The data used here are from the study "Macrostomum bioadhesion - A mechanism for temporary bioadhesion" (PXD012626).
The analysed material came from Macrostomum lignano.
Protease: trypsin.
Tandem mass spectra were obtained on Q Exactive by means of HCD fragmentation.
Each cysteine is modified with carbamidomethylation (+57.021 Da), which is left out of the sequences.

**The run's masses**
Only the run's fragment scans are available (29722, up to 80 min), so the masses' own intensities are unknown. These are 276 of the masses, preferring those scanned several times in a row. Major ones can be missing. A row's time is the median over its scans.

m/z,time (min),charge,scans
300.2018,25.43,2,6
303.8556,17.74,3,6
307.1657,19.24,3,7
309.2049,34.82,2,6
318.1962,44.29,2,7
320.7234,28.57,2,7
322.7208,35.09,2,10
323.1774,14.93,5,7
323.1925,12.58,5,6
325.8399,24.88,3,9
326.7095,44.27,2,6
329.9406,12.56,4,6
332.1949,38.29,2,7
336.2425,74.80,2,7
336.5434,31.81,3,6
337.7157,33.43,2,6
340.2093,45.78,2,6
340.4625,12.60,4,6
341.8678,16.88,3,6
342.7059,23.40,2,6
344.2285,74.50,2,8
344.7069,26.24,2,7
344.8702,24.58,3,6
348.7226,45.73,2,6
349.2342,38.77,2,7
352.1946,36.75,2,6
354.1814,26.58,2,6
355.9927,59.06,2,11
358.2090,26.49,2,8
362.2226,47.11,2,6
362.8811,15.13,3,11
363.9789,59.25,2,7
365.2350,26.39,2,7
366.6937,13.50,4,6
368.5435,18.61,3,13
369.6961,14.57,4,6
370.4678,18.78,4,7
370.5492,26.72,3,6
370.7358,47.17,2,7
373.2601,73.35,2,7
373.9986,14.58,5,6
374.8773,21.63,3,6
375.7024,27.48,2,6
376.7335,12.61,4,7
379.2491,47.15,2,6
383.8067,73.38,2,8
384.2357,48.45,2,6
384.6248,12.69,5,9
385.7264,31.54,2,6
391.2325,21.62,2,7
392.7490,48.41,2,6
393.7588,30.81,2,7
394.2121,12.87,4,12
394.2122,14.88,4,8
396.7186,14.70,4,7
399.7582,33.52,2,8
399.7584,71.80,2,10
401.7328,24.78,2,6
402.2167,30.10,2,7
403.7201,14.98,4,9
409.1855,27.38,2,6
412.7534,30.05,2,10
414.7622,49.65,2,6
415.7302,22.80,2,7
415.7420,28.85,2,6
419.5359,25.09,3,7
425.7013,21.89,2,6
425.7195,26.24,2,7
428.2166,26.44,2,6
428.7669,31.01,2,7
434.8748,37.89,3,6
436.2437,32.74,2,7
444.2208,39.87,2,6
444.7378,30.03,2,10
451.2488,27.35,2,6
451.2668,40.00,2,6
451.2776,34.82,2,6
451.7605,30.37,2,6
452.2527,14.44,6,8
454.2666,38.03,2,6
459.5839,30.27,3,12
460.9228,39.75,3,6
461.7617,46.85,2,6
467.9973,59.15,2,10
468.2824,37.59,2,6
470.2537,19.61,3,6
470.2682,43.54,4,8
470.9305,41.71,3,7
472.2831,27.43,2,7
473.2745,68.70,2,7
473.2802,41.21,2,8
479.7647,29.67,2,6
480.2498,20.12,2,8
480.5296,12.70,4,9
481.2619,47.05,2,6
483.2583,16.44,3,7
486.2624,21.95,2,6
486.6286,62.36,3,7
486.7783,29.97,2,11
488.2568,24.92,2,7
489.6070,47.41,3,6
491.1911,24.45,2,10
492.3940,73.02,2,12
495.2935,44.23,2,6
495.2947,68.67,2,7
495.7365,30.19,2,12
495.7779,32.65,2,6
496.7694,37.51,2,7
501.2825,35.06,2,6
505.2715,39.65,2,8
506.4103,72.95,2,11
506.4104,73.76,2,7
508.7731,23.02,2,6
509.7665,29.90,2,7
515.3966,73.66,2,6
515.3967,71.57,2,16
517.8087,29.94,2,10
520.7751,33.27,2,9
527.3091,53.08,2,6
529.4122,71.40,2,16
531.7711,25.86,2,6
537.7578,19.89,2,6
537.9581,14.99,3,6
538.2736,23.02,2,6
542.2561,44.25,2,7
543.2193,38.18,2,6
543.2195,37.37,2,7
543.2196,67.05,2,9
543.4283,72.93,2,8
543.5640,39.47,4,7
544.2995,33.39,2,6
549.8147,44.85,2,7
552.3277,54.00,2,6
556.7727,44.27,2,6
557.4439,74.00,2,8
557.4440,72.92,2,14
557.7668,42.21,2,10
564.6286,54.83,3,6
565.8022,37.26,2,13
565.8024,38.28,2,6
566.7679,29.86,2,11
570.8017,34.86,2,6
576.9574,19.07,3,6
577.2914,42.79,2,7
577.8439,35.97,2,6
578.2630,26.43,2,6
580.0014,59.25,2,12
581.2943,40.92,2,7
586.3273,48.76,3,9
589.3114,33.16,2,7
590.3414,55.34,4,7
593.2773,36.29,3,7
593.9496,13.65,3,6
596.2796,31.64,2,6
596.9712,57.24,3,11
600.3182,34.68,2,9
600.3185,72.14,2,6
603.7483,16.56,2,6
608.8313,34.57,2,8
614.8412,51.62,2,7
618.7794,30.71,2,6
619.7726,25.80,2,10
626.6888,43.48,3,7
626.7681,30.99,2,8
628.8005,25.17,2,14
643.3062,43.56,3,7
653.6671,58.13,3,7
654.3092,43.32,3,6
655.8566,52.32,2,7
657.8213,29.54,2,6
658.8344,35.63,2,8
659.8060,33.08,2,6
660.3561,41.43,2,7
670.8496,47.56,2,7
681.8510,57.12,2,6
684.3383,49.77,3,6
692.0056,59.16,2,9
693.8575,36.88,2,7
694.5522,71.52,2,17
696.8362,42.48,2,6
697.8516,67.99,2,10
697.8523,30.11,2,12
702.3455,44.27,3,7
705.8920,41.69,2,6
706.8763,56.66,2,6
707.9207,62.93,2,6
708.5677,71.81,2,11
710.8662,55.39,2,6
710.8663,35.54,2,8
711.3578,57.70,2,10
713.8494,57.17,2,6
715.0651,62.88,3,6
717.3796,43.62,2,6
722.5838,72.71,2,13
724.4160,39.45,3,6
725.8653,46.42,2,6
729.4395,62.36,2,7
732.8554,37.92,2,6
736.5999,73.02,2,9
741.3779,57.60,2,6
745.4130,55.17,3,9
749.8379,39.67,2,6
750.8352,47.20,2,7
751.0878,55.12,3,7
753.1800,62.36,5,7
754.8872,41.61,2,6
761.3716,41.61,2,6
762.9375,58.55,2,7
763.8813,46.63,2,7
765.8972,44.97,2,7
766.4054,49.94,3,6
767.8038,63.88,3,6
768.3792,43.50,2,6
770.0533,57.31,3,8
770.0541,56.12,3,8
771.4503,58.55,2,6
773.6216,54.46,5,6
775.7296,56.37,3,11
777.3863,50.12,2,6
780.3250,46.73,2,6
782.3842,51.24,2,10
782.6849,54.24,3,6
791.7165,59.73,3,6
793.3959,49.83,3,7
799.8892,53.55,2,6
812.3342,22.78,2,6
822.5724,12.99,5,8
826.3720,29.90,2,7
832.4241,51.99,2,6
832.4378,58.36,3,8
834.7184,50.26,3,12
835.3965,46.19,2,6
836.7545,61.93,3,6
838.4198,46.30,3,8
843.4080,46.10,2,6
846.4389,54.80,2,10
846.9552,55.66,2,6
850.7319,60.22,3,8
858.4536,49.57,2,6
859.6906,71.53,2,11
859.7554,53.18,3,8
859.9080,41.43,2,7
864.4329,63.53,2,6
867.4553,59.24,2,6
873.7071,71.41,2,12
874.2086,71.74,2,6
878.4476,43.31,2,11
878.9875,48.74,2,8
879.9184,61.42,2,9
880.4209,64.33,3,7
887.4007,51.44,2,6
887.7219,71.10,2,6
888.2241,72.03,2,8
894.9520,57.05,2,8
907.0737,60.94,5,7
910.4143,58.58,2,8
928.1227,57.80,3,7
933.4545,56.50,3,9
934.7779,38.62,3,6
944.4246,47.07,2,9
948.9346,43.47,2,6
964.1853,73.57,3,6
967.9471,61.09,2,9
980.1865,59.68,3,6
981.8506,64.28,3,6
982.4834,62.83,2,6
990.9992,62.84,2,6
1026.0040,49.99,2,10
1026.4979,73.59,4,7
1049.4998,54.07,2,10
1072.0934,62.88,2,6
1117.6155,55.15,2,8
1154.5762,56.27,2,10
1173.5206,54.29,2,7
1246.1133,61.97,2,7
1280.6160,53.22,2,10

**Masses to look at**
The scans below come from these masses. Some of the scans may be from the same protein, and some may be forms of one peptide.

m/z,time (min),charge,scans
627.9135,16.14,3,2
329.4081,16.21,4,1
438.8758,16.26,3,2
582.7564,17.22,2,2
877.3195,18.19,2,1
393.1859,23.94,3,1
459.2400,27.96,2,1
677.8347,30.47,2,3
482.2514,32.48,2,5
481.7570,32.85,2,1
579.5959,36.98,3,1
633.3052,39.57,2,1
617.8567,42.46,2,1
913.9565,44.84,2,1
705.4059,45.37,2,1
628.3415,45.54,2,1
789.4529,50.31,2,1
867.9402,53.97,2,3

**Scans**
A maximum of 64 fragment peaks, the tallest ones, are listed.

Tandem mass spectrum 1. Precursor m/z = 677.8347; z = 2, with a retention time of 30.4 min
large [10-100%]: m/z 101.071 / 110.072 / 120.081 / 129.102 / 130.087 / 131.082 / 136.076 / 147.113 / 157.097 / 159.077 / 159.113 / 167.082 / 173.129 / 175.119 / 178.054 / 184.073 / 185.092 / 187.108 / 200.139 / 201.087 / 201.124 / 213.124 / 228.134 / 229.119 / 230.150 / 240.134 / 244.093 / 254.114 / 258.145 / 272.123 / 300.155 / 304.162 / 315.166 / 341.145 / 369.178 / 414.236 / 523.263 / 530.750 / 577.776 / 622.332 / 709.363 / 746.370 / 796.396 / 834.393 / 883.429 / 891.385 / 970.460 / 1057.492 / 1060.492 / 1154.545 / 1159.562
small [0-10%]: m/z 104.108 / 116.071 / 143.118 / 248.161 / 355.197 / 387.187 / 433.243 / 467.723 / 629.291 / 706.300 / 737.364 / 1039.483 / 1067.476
Ions assigned:
y1 +R: 175.119
y4 +NSF: 523.263
y5 +V: 622.332
y6 +S: 709.363
y7 +S: 796.396
y8 +S: 883.429
y9 +S: 970.460
y10 +S: 1057.492
y11 +P: 1154.545
y11++: 577.776
b2 +SL: 201.124
y10-H2O: 1039.483
a2: 173.129
internal PSS-H2O: 254.114
internal PSS: 272.123
imm(F): 120.081
Suggested sequence: SLPSSSSSVNSFR - firm, 99%
Source protein: Ig-like domain-containing protein (BOX15_Mlig010706g1, A0A267FD31)

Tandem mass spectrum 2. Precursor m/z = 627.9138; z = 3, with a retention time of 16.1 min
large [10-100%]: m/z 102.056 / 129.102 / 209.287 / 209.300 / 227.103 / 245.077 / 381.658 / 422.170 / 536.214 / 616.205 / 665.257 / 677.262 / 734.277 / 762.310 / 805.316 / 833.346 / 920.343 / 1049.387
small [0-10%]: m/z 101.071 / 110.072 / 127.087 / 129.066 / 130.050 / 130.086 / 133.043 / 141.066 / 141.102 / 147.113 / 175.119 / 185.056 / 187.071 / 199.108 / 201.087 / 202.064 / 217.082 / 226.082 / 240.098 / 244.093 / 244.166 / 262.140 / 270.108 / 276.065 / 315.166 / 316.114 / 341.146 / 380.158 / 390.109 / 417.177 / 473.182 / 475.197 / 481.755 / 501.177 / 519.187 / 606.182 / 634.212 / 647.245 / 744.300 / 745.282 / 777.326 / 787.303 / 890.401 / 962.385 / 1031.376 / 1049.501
Ions assigned:
y1 +K: 147.113
y2 +D: 262.140
y3 +C: 422.170
y4 +N: 536.214
y5 +E: 665.257
y6 +P: 762.310
y6++: 381.658
y7 +A: 833.346
y7++: 417.177
y8 +E: 962.385
b3 +KAD: 315.166
b4 +C: 475.197
b6 +SD: 677.262
b7 +G: 734.277
b8 +A: 805.316
b9 +D: 920.343
b10 +E: 1049.387
y1-H2O: 129.102
y1-NH3: 130.086
y4-NH3: 519.187
y5-H2O: 647.245
y6-H2O: 744.300
y6-NH3: 745.282
y8-NH3++: 473.182
b8-H2O: 787.303
b10-H2O: 1031.376
a8: 777.326
internal GA-CO: 101.071
internal GA: 129.066
internal AD: 187.071
internal PE-CO: 199.108
internal EA: 201.087
internal DE-CO: 217.082
internal EN-H2O: 226.082
internal PE: 227.103
internal EN: 244.093
internal DE: 245.077
internal DC: 276.065
internal ADE: 316.114
internal PEN: 341.146
internal NCD: 390.109
internal PENC: 501.177
internal PENCD: 616.205
imm(E): 102.056
imm(C(cam)): 133.043
Suggested sequence: KADCSDGADEAPENCDK - firm, 99%
Source protein: Ig-like domain-containing protein (BOX15_Mlig010706g1, A0A267FD31)

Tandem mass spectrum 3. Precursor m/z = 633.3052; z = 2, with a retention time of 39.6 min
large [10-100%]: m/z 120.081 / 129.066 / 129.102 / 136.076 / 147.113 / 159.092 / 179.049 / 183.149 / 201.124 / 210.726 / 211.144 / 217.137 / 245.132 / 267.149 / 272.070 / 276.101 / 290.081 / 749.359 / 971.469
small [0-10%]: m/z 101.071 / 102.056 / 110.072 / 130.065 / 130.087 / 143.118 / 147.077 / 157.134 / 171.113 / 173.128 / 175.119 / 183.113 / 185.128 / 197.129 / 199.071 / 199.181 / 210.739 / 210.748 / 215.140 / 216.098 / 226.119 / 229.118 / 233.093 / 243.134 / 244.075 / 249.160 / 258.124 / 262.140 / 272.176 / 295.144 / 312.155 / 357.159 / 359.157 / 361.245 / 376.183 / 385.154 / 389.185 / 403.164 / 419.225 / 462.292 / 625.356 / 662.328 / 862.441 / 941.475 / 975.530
Ions assigned:
y1 +K: 147.113
y3 +TI: 361.245
y4 +T: 462.292
y5 +Y: 625.356
y9: 971.469
b2 +FF: 295.144
y1-H2O: 129.102
y1-NH3: 130.087
a2: 267.149
imm(F): 120.081
imm(Y): 136.076
Suggested sequence: FFGSSDYTTIK - firm, 99%
Source protein: Ig-like domain-containing protein (BOX15_Mlig010706g1, A0A267FD31)

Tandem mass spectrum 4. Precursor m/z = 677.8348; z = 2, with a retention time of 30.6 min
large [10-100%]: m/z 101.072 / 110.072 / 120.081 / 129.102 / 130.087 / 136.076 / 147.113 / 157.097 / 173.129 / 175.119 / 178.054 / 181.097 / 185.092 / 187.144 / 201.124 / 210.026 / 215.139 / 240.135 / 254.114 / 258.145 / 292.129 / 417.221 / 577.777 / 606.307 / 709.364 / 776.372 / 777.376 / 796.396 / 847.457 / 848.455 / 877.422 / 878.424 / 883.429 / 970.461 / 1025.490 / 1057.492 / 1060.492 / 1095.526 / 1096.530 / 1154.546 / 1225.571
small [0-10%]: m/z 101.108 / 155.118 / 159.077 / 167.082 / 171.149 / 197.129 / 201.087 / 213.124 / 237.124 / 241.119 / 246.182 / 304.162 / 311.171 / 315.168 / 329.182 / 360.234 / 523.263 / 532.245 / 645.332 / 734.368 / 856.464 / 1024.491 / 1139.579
Same precursor as scan 1 and at about the same time. Recurring here: that scan's y4, y6, y7, y8, y9, y10, y11 and y11++.
Ions assigned:
y1 +R: 175.119
y4 +NSF: 523.263
y6 +SV: 709.364
y7 +S: 796.396
y8 +S: 883.429
y9 +S: 970.461
y10 +S: 1057.492
y11 +P: 1154.546
y11++: 577.777
b2 +SL: 201.124
a2: 173.129
imm(F): 120.081
Suggested sequence: SLPSSSSSVNSFR - firm, 99%
Source protein: Ig-like domain-containing protein (BOX15_Mlig010706g1, A0A267FD31)

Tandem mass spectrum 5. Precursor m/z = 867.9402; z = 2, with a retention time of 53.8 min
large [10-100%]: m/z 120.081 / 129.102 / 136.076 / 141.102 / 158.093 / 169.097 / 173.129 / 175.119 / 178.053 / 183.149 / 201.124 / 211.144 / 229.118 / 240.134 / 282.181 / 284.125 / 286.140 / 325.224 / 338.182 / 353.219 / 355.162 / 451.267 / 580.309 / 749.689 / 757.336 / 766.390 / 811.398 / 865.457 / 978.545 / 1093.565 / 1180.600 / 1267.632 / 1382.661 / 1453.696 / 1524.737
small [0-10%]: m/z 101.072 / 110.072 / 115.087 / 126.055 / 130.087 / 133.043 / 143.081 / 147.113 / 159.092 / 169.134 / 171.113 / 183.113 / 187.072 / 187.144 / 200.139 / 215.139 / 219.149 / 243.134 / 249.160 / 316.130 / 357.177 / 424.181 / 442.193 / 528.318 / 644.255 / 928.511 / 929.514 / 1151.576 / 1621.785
Ions assigned:
y1 +R: 175.119
y2 +Y: 338.182
y3 +L: 451.267
y4 +E: 580.309
y5 +W: 766.390
y6 +V: 865.457
y7 +L: 978.545
y8 +D: 1093.565
y9 +S: 1180.600
y10 +S: 1267.632
y11 +D: 1382.661
y12 +A: 1453.696
y13 +A: 1524.737
y14 +P: 1621.785
y14++: 811.398
b2 +IP: 211.144
b3 +A: 282.181
b4 +A: 353.219
b8: 757.336
y1-NH3: 158.093
a2: 183.149
a4: 325.224
internal AA-CO: 115.087
internal PA-CO: 141.102
internal AA: 143.081
internal PA: 169.097
internal AD: 187.072
internal DL-CO: 201.124
internal EL-CO: 215.139
internal DL: 229.118
internal PAA: 240.134
internal EL: 243.134
internal WE: 316.130
internal PAAD: 355.162
internal PAADS: 442.193
imm(Y): 136.076
imm(W): 159.092
Suggested sequence: IPAADSSDLVWELYR - firm, 99%
Source protein: Ig-like domain-containing protein (BOX15_Mlig010706g1, A0A267FD31)

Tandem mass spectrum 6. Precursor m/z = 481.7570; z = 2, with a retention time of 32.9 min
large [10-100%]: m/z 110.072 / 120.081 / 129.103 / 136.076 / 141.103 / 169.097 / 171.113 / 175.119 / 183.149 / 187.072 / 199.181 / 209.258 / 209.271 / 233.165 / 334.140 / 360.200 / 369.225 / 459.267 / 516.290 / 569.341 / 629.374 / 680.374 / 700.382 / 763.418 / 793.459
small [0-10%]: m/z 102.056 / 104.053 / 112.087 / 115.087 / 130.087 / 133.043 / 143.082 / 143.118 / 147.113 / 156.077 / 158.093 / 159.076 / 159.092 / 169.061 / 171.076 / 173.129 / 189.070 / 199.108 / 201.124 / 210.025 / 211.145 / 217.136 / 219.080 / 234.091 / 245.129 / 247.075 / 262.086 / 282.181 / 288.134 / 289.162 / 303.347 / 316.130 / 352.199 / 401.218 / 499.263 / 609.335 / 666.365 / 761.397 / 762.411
Ions assigned:
y1 +R: 175.119
y2 +N: 289.162
y3 +A: 360.200
y4 +V: 459.267
y5 +G: 516.290
y6 +I: 629.374
b2 +EG: 187.072
b3 +F: 334.140
y1-NH3: 158.093
y5-NH3: 499.263
b2-H2O: 169.061
b3-H2O: 316.130
a1: 102.056
a2: 159.076
internal IG-CO: 143.118
internal IG: 171.113
imm(R-NH3): 112.087
imm(F): 120.081
Suggested sequence: EGFIGVANR - firm, 99%
Source protein: Ig-like domain-containing protein (BOX15_Mlig010706g1, A0A267FD31)

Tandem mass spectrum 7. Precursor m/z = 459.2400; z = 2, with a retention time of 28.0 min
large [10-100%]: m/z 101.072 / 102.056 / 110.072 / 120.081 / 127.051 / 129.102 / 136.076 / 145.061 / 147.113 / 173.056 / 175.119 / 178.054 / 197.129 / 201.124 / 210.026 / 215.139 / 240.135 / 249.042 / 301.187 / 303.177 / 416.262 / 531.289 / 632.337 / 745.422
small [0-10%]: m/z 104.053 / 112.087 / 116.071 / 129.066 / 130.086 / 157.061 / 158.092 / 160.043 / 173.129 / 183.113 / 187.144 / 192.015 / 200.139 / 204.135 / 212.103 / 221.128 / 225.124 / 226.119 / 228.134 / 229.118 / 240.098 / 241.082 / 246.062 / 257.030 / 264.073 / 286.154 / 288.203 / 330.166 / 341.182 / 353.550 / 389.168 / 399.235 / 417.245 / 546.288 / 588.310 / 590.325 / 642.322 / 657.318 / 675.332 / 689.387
Ions assigned:
y1 +R: 175.119
y2 +Q: 303.177
y3 +L: 416.262
y4 +D: 531.289
y5 +T: 632.337
y6 +L: 745.422
b2 +GD: 173.056
y1-NH3: 158.092
y2-NH3: 286.154
y3-NH3: 399.235
a2: 145.061
internal DLT: 330.166
imm(Q): 101.072
imm(R-NH3): 112.087
Suggested sequence: GDLTDLQR - firm, 99%
Source protein: Ig-like domain-containing protein (BOX15_Mlig010706g1, A0A267FD31)

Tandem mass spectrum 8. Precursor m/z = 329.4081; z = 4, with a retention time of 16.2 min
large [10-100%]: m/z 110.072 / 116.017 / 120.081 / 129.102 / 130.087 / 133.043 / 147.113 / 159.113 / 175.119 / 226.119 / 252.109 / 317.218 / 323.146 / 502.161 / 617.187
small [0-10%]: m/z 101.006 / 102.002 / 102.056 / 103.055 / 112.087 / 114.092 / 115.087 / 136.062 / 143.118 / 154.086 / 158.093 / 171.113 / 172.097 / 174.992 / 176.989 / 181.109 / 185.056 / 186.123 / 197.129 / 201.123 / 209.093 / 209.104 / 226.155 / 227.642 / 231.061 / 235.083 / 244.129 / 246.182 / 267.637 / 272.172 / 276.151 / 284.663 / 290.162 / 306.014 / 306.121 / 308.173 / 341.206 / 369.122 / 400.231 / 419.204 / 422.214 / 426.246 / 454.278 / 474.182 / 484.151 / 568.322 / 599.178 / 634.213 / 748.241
Ions assigned:
y1 +K: 147.113
y2 +V: 246.182
y3 +A: 317.218
y3++: 159.113
y4 +H: 454.278
y4++: 227.642
y5 +N: 568.322
y5++: 284.663
y6++ +I: 341.206
b5: 634.213
y1-H2O: 129.102
y1-NH3: 130.087
y5-NH3++: 276.151
b4-NH3: 502.161
b5-NH3: 617.187
a1: 133.043
internal AV-CO: 143.118
internal AV: 171.113
internal HA-CO: 181.109
internal HA: 209.104
internal DD: 231.061
internal DK: 244.129
internal NH: 252.109
internal HAV: 308.173
internal NHA: 323.146
internal NHAV: 422.214
internal DKDD: 474.182
imm(H): 110.072
Suggested sequence: CDKDDINHAVK - firm, 99%
Source protein: Ig-like domain-containing protein (BOX15_Mlig010706g1, A0A267FD31)

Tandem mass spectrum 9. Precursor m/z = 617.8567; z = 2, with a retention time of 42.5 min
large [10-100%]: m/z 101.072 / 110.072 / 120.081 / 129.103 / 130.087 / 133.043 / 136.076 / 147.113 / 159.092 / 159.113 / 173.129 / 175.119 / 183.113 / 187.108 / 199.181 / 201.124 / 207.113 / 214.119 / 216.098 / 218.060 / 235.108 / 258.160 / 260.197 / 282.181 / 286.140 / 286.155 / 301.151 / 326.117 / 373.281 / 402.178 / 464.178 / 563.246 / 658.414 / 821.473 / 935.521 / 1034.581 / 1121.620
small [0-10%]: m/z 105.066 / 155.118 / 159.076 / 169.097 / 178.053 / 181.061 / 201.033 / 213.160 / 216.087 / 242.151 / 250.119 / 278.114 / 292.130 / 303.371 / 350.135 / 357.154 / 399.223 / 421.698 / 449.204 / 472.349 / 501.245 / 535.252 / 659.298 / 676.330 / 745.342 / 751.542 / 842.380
Ions assigned:
y1 +K: 147.113
y2 +I: 260.197
y3 +I: 373.281
y4 +V: 472.349
y6 +GE: 658.414
y7 +Y: 821.473
y8 +N: 935.521
y9 +V: 1034.581
y10 +S: 1121.620
b2 +IS: 201.124
y1-H2O: 129.103
y1-NH3: 130.087
b2-H2O: 183.113
b3-H2O: 282.181
a2: 173.129
internal GEV: 286.140
internal SVN: 301.151
internal YGE: 350.135
internal GEVI: 399.223
internal YGEV: 449.204
internal NYGE: 464.178
imm(Y): 136.076
Suggested sequence: ISVNYGEVIIK - firm, 99%
Source protein: Ig-like domain-containing protein (BOX15_Mlig010706g1, A0A267FD31)

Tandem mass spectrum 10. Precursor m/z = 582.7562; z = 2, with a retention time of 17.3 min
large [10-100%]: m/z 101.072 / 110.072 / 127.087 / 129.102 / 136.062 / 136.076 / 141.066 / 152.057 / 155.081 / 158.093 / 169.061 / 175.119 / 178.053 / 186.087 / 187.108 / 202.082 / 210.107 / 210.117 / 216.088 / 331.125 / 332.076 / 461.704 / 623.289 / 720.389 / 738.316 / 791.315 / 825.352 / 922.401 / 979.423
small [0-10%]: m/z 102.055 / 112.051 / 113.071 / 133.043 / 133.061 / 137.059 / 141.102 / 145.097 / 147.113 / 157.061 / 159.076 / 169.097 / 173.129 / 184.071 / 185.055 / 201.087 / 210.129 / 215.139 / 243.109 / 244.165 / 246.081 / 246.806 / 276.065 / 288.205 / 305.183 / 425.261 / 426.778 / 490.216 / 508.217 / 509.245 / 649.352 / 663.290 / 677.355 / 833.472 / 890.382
Ions assigned:
y1 +R: 175.119
y4 +GNY: 509.245
y5 +N: 623.289
y6 +D: 738.316
y7 +S: 825.352
y8 +P: 922.401
y8++: 461.704
y9 +G: 979.423
y9++: 490.216
b2 +NA: 186.087
b3 +G: 243.109
b2-NH3: 169.061
a2: 158.093
imm(Y): 136.076
Suggested sequence: NAGPSDNGNYR - firm, 99%
Source protein: Ig-like domain-containing protein (BOX15_Mlig010706g1, A0A267FD31)

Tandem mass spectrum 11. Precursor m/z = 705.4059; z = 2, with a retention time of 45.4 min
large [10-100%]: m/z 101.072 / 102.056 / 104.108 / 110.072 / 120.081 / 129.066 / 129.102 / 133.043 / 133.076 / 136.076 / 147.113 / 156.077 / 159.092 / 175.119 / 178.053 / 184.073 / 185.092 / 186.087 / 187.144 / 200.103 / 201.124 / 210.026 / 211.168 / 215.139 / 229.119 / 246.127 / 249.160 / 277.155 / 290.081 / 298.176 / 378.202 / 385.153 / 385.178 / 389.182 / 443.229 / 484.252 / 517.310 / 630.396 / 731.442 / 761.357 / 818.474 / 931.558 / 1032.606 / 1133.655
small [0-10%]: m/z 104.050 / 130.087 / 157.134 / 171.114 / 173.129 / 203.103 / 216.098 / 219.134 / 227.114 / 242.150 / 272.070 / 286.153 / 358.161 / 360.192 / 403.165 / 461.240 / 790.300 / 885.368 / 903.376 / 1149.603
Ions assigned:
y1 +R: 175.119
y4 +TIQ: 517.310
y5 +L: 630.396
y6 +T: 731.442
y7 +S: 818.474
y8 +L: 931.558
y9 +T: 1032.606
y10 +T: 1133.655
b2 +YL: 277.155
b3 +T: 378.202
y2-NH3: 286.153
b3-H2O: 360.192
b4-H2O: 461.240
a2: 249.160
imm(Q): 101.072
imm(Y): 136.076
Suggested sequence: YLTTLSTLTIQR - firm, 99%
Source protein: Ig-like domain-containing protein (BOX15_Mlig010706g1, A0A267FD31)

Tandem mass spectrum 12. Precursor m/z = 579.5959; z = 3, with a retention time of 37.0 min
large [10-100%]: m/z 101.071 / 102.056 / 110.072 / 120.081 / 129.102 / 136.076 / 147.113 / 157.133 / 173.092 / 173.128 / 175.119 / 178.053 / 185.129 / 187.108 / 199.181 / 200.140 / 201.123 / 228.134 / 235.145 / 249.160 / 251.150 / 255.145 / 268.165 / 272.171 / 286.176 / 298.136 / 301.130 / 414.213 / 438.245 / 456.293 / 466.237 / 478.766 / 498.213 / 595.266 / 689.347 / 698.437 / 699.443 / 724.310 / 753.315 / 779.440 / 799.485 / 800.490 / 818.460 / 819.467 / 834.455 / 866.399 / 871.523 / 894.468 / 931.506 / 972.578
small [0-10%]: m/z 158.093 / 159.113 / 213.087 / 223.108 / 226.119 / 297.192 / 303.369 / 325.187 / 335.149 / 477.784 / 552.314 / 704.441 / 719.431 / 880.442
Ions assigned:
y1 +R: 175.119
y2 +C: 335.149
y3 +Y: 498.213
y4 +P: 595.266
y4++: 298.136
y5 +E: 724.310
b8: 753.315
b9 +L: 866.399
y1-NH3: 158.093
a2: 129.102
imm(E): 102.056
imm(H): 110.072
imm(F): 120.081
imm(Y): 136.076
Suggested sequence: VGTGHGEDLFEPYCR - firm, 98%
Source protein: Ig-like domain-containing protein (BOX15_Mlig010706g1, A0A267FD31)

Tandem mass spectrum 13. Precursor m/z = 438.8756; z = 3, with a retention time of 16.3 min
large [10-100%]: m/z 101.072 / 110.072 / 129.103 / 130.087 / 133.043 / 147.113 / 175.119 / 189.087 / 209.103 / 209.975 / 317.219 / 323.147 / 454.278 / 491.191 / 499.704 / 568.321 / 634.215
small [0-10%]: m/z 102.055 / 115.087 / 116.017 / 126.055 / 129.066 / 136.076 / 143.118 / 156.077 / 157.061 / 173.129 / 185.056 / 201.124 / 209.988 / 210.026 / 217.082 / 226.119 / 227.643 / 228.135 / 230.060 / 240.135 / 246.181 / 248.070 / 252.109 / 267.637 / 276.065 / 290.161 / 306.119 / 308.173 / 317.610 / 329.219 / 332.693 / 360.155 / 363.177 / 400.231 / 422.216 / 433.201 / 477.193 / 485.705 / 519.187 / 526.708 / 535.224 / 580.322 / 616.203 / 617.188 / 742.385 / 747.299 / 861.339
The same neutral mass as scan 8, in a different charge state and at about the same time. Recurring here: scan 8's b5, y1, y2, y3, y4, y4++ and y5.
Ions assigned:
y1 +K: 147.113
y2 +V: 246.181
y3 +A: 317.219
y4 +H: 454.278
y4++: 227.643
y5 +N: 568.321
b2 +CD: 276.065
b4 +KD: 519.187
b5 +D: 634.215
b5++: 317.610
b6 +I: 747.299
b7 +N: 861.339
b8++ +H: 499.704
b9++ +A: 535.224
y1-H2O: 129.103
y1-NH3: 130.087
y6-NH3++: 332.693
b5-H2O: 616.203
b5-NH3: 617.188
b8-NH3++: 491.191
b9-NH3++: 526.708
a1: 133.043
a2: 248.070
precursor-NH3+++: 433.201
internal HA: 209.103
internal IN: 228.135
internal NH: 252.109
internal HAV: 308.173
internal NHA: 323.147
internal NHAV: 422.216
imm(H): 110.072
Suggested sequence: CDKDDINHAVK - firm, 99%
Source protein: Ig-like domain-containing protein (BOX15_Mlig010706g1, A0A267FD31)

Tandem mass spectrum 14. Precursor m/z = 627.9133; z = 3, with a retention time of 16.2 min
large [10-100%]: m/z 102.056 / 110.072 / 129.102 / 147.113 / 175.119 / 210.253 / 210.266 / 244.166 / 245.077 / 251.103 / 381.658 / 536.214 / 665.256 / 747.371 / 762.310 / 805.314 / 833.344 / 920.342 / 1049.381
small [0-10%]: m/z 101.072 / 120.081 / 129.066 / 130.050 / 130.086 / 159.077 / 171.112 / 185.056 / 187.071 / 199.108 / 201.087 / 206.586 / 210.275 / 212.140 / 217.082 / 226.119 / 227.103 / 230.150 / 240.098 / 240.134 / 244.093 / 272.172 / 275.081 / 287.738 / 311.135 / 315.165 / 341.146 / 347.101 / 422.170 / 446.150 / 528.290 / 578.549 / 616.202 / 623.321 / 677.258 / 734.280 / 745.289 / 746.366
The same precursor as scan 2 and at about the same time. Recurring here: scan 2's b10, y1, y3, y4, y5, y6, y6++ and y7.
Ions assigned:
y1 +K: 147.113
y3 +CD: 422.170
y4 +N: 536.214
y5 +E: 665.256
y6 +P: 762.310
y6++: 381.658
y7 +A: 833.344
b3 +KAD: 315.165
b6 +CSD: 677.258
b7 +G: 734.280
b8 +A: 805.314
b9 +D: 920.342
b10 +E: 1049.381
y1-H2O: 129.102
y1-NH3: 130.086
y6-NH3: 745.289
internal DGA: 244.093
internal PEN: 341.146
internal ADC: 347.101
internal PENCD: 616.202
imm(E): 102.056
Suggested sequence: KADCSDGADEAPENCDK - firm, 99%
Source protein: Ig-like domain-containing protein (BOX15_Mlig010706g1, A0A267FD31)

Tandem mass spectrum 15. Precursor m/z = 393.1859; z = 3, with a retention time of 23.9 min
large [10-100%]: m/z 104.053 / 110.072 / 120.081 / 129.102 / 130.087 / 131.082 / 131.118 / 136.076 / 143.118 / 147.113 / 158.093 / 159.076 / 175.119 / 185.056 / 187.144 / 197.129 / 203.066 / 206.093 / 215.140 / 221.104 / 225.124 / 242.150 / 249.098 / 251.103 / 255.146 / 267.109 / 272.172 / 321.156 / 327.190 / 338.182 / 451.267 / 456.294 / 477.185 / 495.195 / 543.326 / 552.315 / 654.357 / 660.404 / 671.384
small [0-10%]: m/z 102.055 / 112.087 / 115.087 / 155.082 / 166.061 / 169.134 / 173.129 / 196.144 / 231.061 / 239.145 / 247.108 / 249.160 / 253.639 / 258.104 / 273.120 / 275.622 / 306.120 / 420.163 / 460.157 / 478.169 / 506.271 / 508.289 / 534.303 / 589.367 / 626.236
Ions assigned:
y1 +R: 175.119
y2 +Y: 338.182
y3 +I: 451.267
y4 +T: 552.315
b2 +EH: 267.109
b5 +GNG: 495.195
b6 +M: 626.236
y1-NH3: 158.093
y2-NH3: 321.156
y4-H2O: 534.303
b2-H2O: 249.098
b3-H2O: 306.120
b4-H2O: 420.163
b5-H2O: 477.185
b5-NH3: 478.169
a1: 102.055
internal TI-CO: 187.144
internal TI-H2O: 197.129
internal TI: 215.140
imm(M): 104.053
imm(H): 110.072
imm(R-NH3): 112.087
imm(Y): 136.076
Suggested sequence: EHGNGMTIYR - firm, 99%
Source protein: Ig-like domain-containing protein (BOX15_Mlig010706g1, A0A267FD31)

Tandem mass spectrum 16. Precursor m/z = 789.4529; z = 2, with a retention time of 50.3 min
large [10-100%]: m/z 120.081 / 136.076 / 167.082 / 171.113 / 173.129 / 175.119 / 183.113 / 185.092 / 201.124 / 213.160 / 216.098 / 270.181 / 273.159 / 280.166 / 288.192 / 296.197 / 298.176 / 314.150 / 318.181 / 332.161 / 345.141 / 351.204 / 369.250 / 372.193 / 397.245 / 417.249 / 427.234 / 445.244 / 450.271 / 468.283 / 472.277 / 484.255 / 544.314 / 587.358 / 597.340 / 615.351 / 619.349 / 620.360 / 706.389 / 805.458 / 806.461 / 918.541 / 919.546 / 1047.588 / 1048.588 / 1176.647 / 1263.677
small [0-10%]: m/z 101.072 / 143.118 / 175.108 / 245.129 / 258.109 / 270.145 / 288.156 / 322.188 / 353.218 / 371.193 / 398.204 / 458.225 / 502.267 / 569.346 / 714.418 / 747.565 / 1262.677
Ions assigned:
y1 +R: 175.119
y2 +F: 322.188
y6: 706.389
y7 +V: 805.458
y8 +I: 918.541
y9 +E: 1047.588
y11 +SQ: 1262.677
b2 +IS: 201.124
b2-H2O: 183.113
b3-H2O: 296.197
a2: 173.129
internal SLS-H2O: 270.145
internal PTV-H2O: 280.166
internal SLS: 288.156
internal PTV: 298.176
internal SQE: 345.141
internal QEI: 371.193
internal IVSP: 397.245
internal PTVF: 445.244
internal LSQE: 458.225
imm(Q): 101.072
imm(F): 120.081
y7 isotope: 806.461
y8 isotope: 919.546
y9 isotope: 1048.588
y11 isotope: 1263.677
Suggested sequence: ISLSQEIVSPTVFR at M+2 - good, 85%; ISLSQ(deam)EIVSPTVFR at M+1 - speculative, 5%
Source protein: Ig-like domain-containing protein (BOX15_Mlig010706g1, A0A267FD31)

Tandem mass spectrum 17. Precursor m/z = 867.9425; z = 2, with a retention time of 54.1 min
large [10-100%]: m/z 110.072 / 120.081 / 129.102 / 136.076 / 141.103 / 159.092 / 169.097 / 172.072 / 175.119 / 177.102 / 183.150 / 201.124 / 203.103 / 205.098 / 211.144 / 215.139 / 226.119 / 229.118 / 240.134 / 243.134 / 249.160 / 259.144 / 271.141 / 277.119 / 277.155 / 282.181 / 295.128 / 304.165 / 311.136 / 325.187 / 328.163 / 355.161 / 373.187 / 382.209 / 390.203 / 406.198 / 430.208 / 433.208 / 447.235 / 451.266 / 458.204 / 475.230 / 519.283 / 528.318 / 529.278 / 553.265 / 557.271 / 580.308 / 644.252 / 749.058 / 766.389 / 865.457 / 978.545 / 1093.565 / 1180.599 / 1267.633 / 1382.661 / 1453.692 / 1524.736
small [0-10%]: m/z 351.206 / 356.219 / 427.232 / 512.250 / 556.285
The same precursor as scan 5 and at about the same time. The peaks in common include scan 5's y6, y7, y8, y9, y10, y11, y12 and y13.
Ions assigned:
y1 +R: 175.119
y3 +LY: 451.266
y4 +E: 580.308
y5 +W: 766.389
y6 +V: 865.457
y7 +L: 978.545
y8 +D: 1093.565
y9 +S: 1180.599
y10 +S: 1267.633
y11 +D: 1382.661
y12 +A: 1453.692
y13 +A: 1524.736
b2 +IP: 211.144
b3 +A: 282.181
a2: 183.150
internal PAA: 240.134
internal PAAD: 355.161
internal ELY: 406.198
imm(Y): 136.076
imm(W): 159.092
Suggested sequence: IPAADSSDLVWELYR - firm, 99%
Source protein: Ig-like domain-containing protein (BOX15_Mlig010706g1, A0A267FD31)

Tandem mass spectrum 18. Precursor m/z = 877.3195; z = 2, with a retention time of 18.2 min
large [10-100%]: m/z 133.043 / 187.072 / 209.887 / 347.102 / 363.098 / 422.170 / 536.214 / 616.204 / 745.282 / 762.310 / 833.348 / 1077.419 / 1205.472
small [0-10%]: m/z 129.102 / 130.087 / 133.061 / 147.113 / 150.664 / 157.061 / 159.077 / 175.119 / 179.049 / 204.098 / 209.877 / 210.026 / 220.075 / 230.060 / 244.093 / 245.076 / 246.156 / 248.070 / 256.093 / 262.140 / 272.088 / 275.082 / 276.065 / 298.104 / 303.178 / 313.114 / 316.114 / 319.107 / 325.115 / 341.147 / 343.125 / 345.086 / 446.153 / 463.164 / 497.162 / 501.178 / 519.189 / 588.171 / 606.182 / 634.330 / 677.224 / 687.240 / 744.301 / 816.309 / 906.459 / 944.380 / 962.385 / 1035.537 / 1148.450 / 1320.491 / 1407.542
Against scan 14, the neutral mass is about 128.09 Da lighter. Recurring here: scan 14's y1, y3, y4, y6 and y7. Shifted by that mass: that scan's b3 to 187.072 (b2 here), b7 to 606.182 (b6 here), b8 to 677.224 (b7 here).
Ions assigned:
y1 +K: 147.113
y2 +D: 262.140
y3 +C: 422.170
y4 +N: 536.214
y6 +PE: 762.310
y7 +A: 833.348
y8 +E: 962.385
y9 +D: 1077.419
y10 +A: 1148.450
y11 +G: 1205.472
y12 +D: 1320.491
y13 +S: 1407.542
b2 +AD: 187.072
b3 +C: 347.102
b6 +SDG: 606.182
b7 +A: 677.224
y1-H2O: 129.102
y1-NH3: 130.087
y4-NH3: 519.189
y6-H2O: 744.301
y6-NH3: 745.282
y8-H2O: 944.380
b6-H2O: 588.171
a2: 159.077
a3: 319.107
internal CS-CO: 220.075
internal CS-H2O: 230.060
internal EN: 244.093
internal DE: 245.076
internal CS: 248.070
internal NC: 275.082
internal DC: 276.065
internal ADE-H2O: 298.104
internal ADE: 316.114
internal PEN: 341.147
internal DCS-H2O: 345.086
internal DCS: 363.098
internal PENC: 501.178
internal PENCD: 616.204
imm(C(cam)): 133.043
Suggested sequence: ADCSDGADEAPENCDK - firm, 99%
Source protein: Ig-like domain-containing protein (BOX15_Mlig010706g1, A0A267FD31)

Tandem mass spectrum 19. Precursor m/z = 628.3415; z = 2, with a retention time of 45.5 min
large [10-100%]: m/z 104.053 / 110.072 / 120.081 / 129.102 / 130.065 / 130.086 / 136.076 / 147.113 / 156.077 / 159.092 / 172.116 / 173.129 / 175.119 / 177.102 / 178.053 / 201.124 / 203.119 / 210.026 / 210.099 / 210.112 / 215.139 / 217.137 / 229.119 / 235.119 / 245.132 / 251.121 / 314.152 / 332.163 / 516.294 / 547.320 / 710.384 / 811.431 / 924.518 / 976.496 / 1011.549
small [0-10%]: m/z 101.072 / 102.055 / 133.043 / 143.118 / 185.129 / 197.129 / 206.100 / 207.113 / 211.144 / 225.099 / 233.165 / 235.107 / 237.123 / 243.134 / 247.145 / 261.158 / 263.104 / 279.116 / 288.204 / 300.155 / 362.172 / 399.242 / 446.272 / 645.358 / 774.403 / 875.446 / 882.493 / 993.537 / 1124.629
Ions assigned:
y1 +R: 175.119
y4 +ALS: 446.272
y5 +T: 547.320
y6 +Y: 710.384
y7 +T: 811.431
y8 +L: 924.518
y9 +S: 1011.549
y10 +L: 1124.629
b2 +ML: 245.132
b3 +S: 332.163
y9-H2O: 993.537
b3-H2O: 314.152
a2: 217.137
imm(M): 104.053
imm(Y): 136.076
Suggested sequence: MLSLTYTALSR - firm, 99%
Source protein: Ig-like domain-containing protein (BOX15_Mlig010706g1, A0A267FD31)

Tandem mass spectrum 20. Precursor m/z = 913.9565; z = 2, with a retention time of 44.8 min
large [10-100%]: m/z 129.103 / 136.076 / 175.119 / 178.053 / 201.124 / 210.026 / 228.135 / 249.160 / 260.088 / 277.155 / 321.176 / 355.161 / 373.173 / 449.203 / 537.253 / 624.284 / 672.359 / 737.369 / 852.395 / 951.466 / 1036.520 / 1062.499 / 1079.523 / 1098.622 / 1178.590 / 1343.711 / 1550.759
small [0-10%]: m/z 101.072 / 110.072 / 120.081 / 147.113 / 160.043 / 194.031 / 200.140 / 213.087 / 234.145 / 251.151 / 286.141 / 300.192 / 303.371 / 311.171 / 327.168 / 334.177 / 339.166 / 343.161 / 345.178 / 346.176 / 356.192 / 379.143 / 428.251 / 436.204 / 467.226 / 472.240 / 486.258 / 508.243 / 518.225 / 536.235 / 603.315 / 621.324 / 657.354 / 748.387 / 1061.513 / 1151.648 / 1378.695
Ions assigned:
y1 +K: 147.113
y2 +S: 234.145
y3 +S: 321.176
y4 +D: 436.204
y5 +T: 537.253
y6 +S: 624.284
y7 +I: 737.369
y8 +N(deam): 852.395
y9 +V: 951.466
y10 +Q: 1079.523
y11 +V: 1178.590
y13 +SL: 1378.695
y15 +GD: 1550.759
b2 +YI: 277.155
b3 +G: 334.177
b4 +D: 449.203
b5 +S: 536.235
b7 +LV: 748.387
y1-H2O: 129.103
y9-H2O++: 467.226
y10-H2O: 1061.513
y10-NH3: 1062.499
b5-H2O: 518.225
a2: 249.160
a5: 508.243
internal VQ-CO: 200.140
internal SL: 201.124
internal VQ: 228.135
internal GDS: 260.088
internal IGD: 286.141
internal SLV: 300.192
internal QVN(deam): 343.161
internal IGDS: 373.173
internal SLVQ: 428.251
imm(Q): 101.072
imm(Y): 136.076
Suggested sequence: YIGDSLVQVN(deam)ISTDSSK - firm, 99%
Source protein: Ig-like domain-containing protein (BOX15_Mlig010706g1, A0A267FD31)

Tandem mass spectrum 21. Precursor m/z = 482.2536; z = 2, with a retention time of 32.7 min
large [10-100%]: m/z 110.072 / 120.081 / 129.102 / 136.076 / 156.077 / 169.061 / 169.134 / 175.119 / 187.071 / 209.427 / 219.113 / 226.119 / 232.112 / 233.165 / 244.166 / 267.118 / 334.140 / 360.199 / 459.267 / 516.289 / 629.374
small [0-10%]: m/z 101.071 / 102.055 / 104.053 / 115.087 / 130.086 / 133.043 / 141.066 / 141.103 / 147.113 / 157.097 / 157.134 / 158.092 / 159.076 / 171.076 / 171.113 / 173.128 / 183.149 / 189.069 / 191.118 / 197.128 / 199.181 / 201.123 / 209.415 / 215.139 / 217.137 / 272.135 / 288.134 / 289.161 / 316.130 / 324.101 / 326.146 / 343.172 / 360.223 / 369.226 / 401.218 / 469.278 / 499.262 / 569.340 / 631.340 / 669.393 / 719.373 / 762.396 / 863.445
Ions assigned:
y1 +R: 175.119
y2 +N: 289.161
y3 +A: 360.199
y4 +V: 459.267
y5 +G: 516.289
y6 +I: 629.374
b2 +EG: 187.071
b3 +F: 334.140
y1-NH3: 158.092
y2-NH3: 272.135
y3-NH3: 343.172
y5-NH3: 499.262
b2-H2O: 169.061
b3-H2O: 316.130
a1: 102.055
a2: 159.076
internal GV-CO: 129.102
internal GV: 157.097
internal IG: 171.113
imm(F): 120.081
Suggested sequence: EGFIGVANR at M+1 - good, 90%
Source protein: Ig-like domain-containing protein (BOX15_Mlig010706g1, A0A267FD31)

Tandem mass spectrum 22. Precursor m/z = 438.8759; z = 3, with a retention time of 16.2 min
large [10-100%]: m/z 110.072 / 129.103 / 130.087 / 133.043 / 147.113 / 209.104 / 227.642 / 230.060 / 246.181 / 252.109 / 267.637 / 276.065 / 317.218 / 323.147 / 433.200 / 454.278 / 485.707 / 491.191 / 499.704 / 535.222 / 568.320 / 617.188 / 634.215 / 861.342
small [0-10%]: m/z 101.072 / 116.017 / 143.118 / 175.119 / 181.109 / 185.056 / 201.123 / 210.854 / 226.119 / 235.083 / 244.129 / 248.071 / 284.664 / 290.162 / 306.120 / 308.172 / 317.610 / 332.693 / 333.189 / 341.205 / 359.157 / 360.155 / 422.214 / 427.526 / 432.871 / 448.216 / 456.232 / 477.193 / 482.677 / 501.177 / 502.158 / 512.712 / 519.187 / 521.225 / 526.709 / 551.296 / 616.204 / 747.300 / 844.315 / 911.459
The same precursor as scan 13 and at about the same time. Recurring here: scan 13's b8++, b9++, y1, y2, y3, y4, y4++ and y5.
Ions assigned:
y1 +K: 147.113
y2 +V: 246.181
y3 +A: 317.218
y4 +H: 454.278
y4++: 227.642
y5 +N: 568.320
y5++: 284.664
y6++ +I: 341.205
y8 +DD: 911.459
y8++: 456.232
b2 +CD: 276.065
b4 +KD: 519.187
b5 +D: 634.215
b5++: 317.610
b6 +I: 747.300
b7 +N: 861.342
b8++ +H: 499.704
b9++ +A: 535.222
y1-H2O: 129.103
y1-NH3: 130.087
y5-NH3: 551.296
y6-NH3++: 332.693
b4-H2O: 501.177
b4-NH3: 502.158
b5-H2O: 616.204
b5-NH3: 617.188
b7-NH3: 844.315
b8-NH3++: 491.191
b9-NH3++: 526.709
a1: 133.043
a2: 248.071
precursor-H2O+++: 432.871
precursor-NH3+++: 433.200
internal HA-CO: 181.109
internal HA: 209.104
internal DK: 244.129
internal NH: 252.109
internal HAV: 308.172
internal NHA: 323.147
internal DKD: 359.157
internal NHAV: 422.214
imm(H): 110.072
Suggested sequence: CDKDDINHAVK - firm, 99%
Source protein: Ig-like domain-containing protein (BOX15_Mlig010706g1, A0A267FD31)

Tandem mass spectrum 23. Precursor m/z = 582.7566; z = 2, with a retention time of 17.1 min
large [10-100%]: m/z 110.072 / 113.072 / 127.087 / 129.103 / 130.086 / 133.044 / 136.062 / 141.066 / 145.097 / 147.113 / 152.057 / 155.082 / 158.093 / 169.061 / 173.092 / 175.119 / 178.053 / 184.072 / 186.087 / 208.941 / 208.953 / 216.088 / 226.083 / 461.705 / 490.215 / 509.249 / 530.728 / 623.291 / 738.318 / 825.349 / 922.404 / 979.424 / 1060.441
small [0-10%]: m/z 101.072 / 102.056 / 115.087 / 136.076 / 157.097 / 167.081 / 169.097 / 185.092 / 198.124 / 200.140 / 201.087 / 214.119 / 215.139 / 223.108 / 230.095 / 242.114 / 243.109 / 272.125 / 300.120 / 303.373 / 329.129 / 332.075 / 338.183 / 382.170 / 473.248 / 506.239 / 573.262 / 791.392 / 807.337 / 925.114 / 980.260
Same precursor as scan 10 and at about the same time. The peaks in common include scan 10's y4, y5, y6, y7, y8, y8++, y9 and y9++.
Ions assigned:
y1 +R: 175.119
y2 +Y: 338.183
y4 +GN: 509.249
y5 +N: 623.291
y6 +D: 738.318
y7 +S: 825.349
y8 +P: 922.404
y8++: 461.705
y9 +G: 979.424
y9++: 490.215
b2 +NA: 186.087
b3 +G: 243.109
y7-H2O: 807.337
b2-NH3: 169.061
b3-NH3: 226.083
a2: 158.093
internal GP-CO: 127.087
internal GP: 155.082
internal PS-CO: 157.097
internal PS-H2O: 167.081
internal PS: 185.092
internal GPS: 242.114
internal PSD: 300.120
imm(Y): 136.076
Suggested sequence: NAGPSDNGNYR - firm, 99%
Source protein: Ig-like domain-containing protein (BOX15_Mlig010706g1, A0A267FD31)

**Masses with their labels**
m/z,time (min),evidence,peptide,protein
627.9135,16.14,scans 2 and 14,KADCSDGADEAPENCDK,Ig-like domain-containing protein (A0A267FD31)
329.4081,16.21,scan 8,CDKDDINHAVK,Ig-like domain-containing protein (A0A267FD31)
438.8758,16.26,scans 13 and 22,CDKDDINHAVK,Ig-like domain-containing protein (A0A267FD31)
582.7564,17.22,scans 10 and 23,NAGPSDNGNYR,Ig-like domain-containing protein (A0A267FD31)
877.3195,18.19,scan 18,ADCSDGADEAPENCDK,Ig-like domain-containing protein (A0A267FD31)
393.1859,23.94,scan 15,EHGNGMTIYR,Ig-like domain-containing protein (A0A267FD31)
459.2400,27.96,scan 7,GDLTDLQR,Ig-like domain-containing protein (A0A267FD31)
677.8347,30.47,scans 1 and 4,SLPSSSSSVNSFR,Ig-like domain-containing protein (A0A267FD31)
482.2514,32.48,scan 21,EGFIGVANR at M+1,Ig-like domain-containing protein (A0A267FD31)
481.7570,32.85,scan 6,EGFIGVANR,Ig-like domain-containing protein (A0A267FD31)
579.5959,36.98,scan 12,VGTGHGEDLFEPYCR,Ig-like domain-containing protein (A0A267FD31)
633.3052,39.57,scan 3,FFGSSDYTTIK,Ig-like domain-containing protein (A0A267FD31)
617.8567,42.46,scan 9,ISVNYGEVIIK,Ig-like domain-containing protein (A0A267FD31)
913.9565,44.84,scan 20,YIGDSLVQVN(deam)ISTDSSK,Ig-like domain-containing protein (A0A267FD31)
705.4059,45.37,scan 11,YLTTLSTLTIQR,Ig-like domain-containing protein (A0A267FD31)
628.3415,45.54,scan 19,MLSLTYTALSR,Ig-like domain-containing protein (A0A267FD31)
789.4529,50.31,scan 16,ISLSQEIVSPTVFR at M+2,Ig-like domain-containing protein (A0A267FD31)
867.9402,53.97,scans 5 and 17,IPAADSSDLVWELYR,Ig-like domain-containing protein (A0A267FD31)

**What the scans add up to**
- Scans 1, 2, 3, 4, 5, 6, 7, 8, 9, 10, 11, 12, 13, 14, 15, 16, 17, 18, 19, 20, 21, 22 and 23: 16 peptides of Ig-like domain-containing protein (BOX15_Mlig010706g1, A0A267FD31). These scans cover residues 37-53, 61-69, 90-97, 140-169, 183-203, 291-302, 313-334, 414-424, 473-485, 575-588, 593-603 and 653-669 of its 871 residues.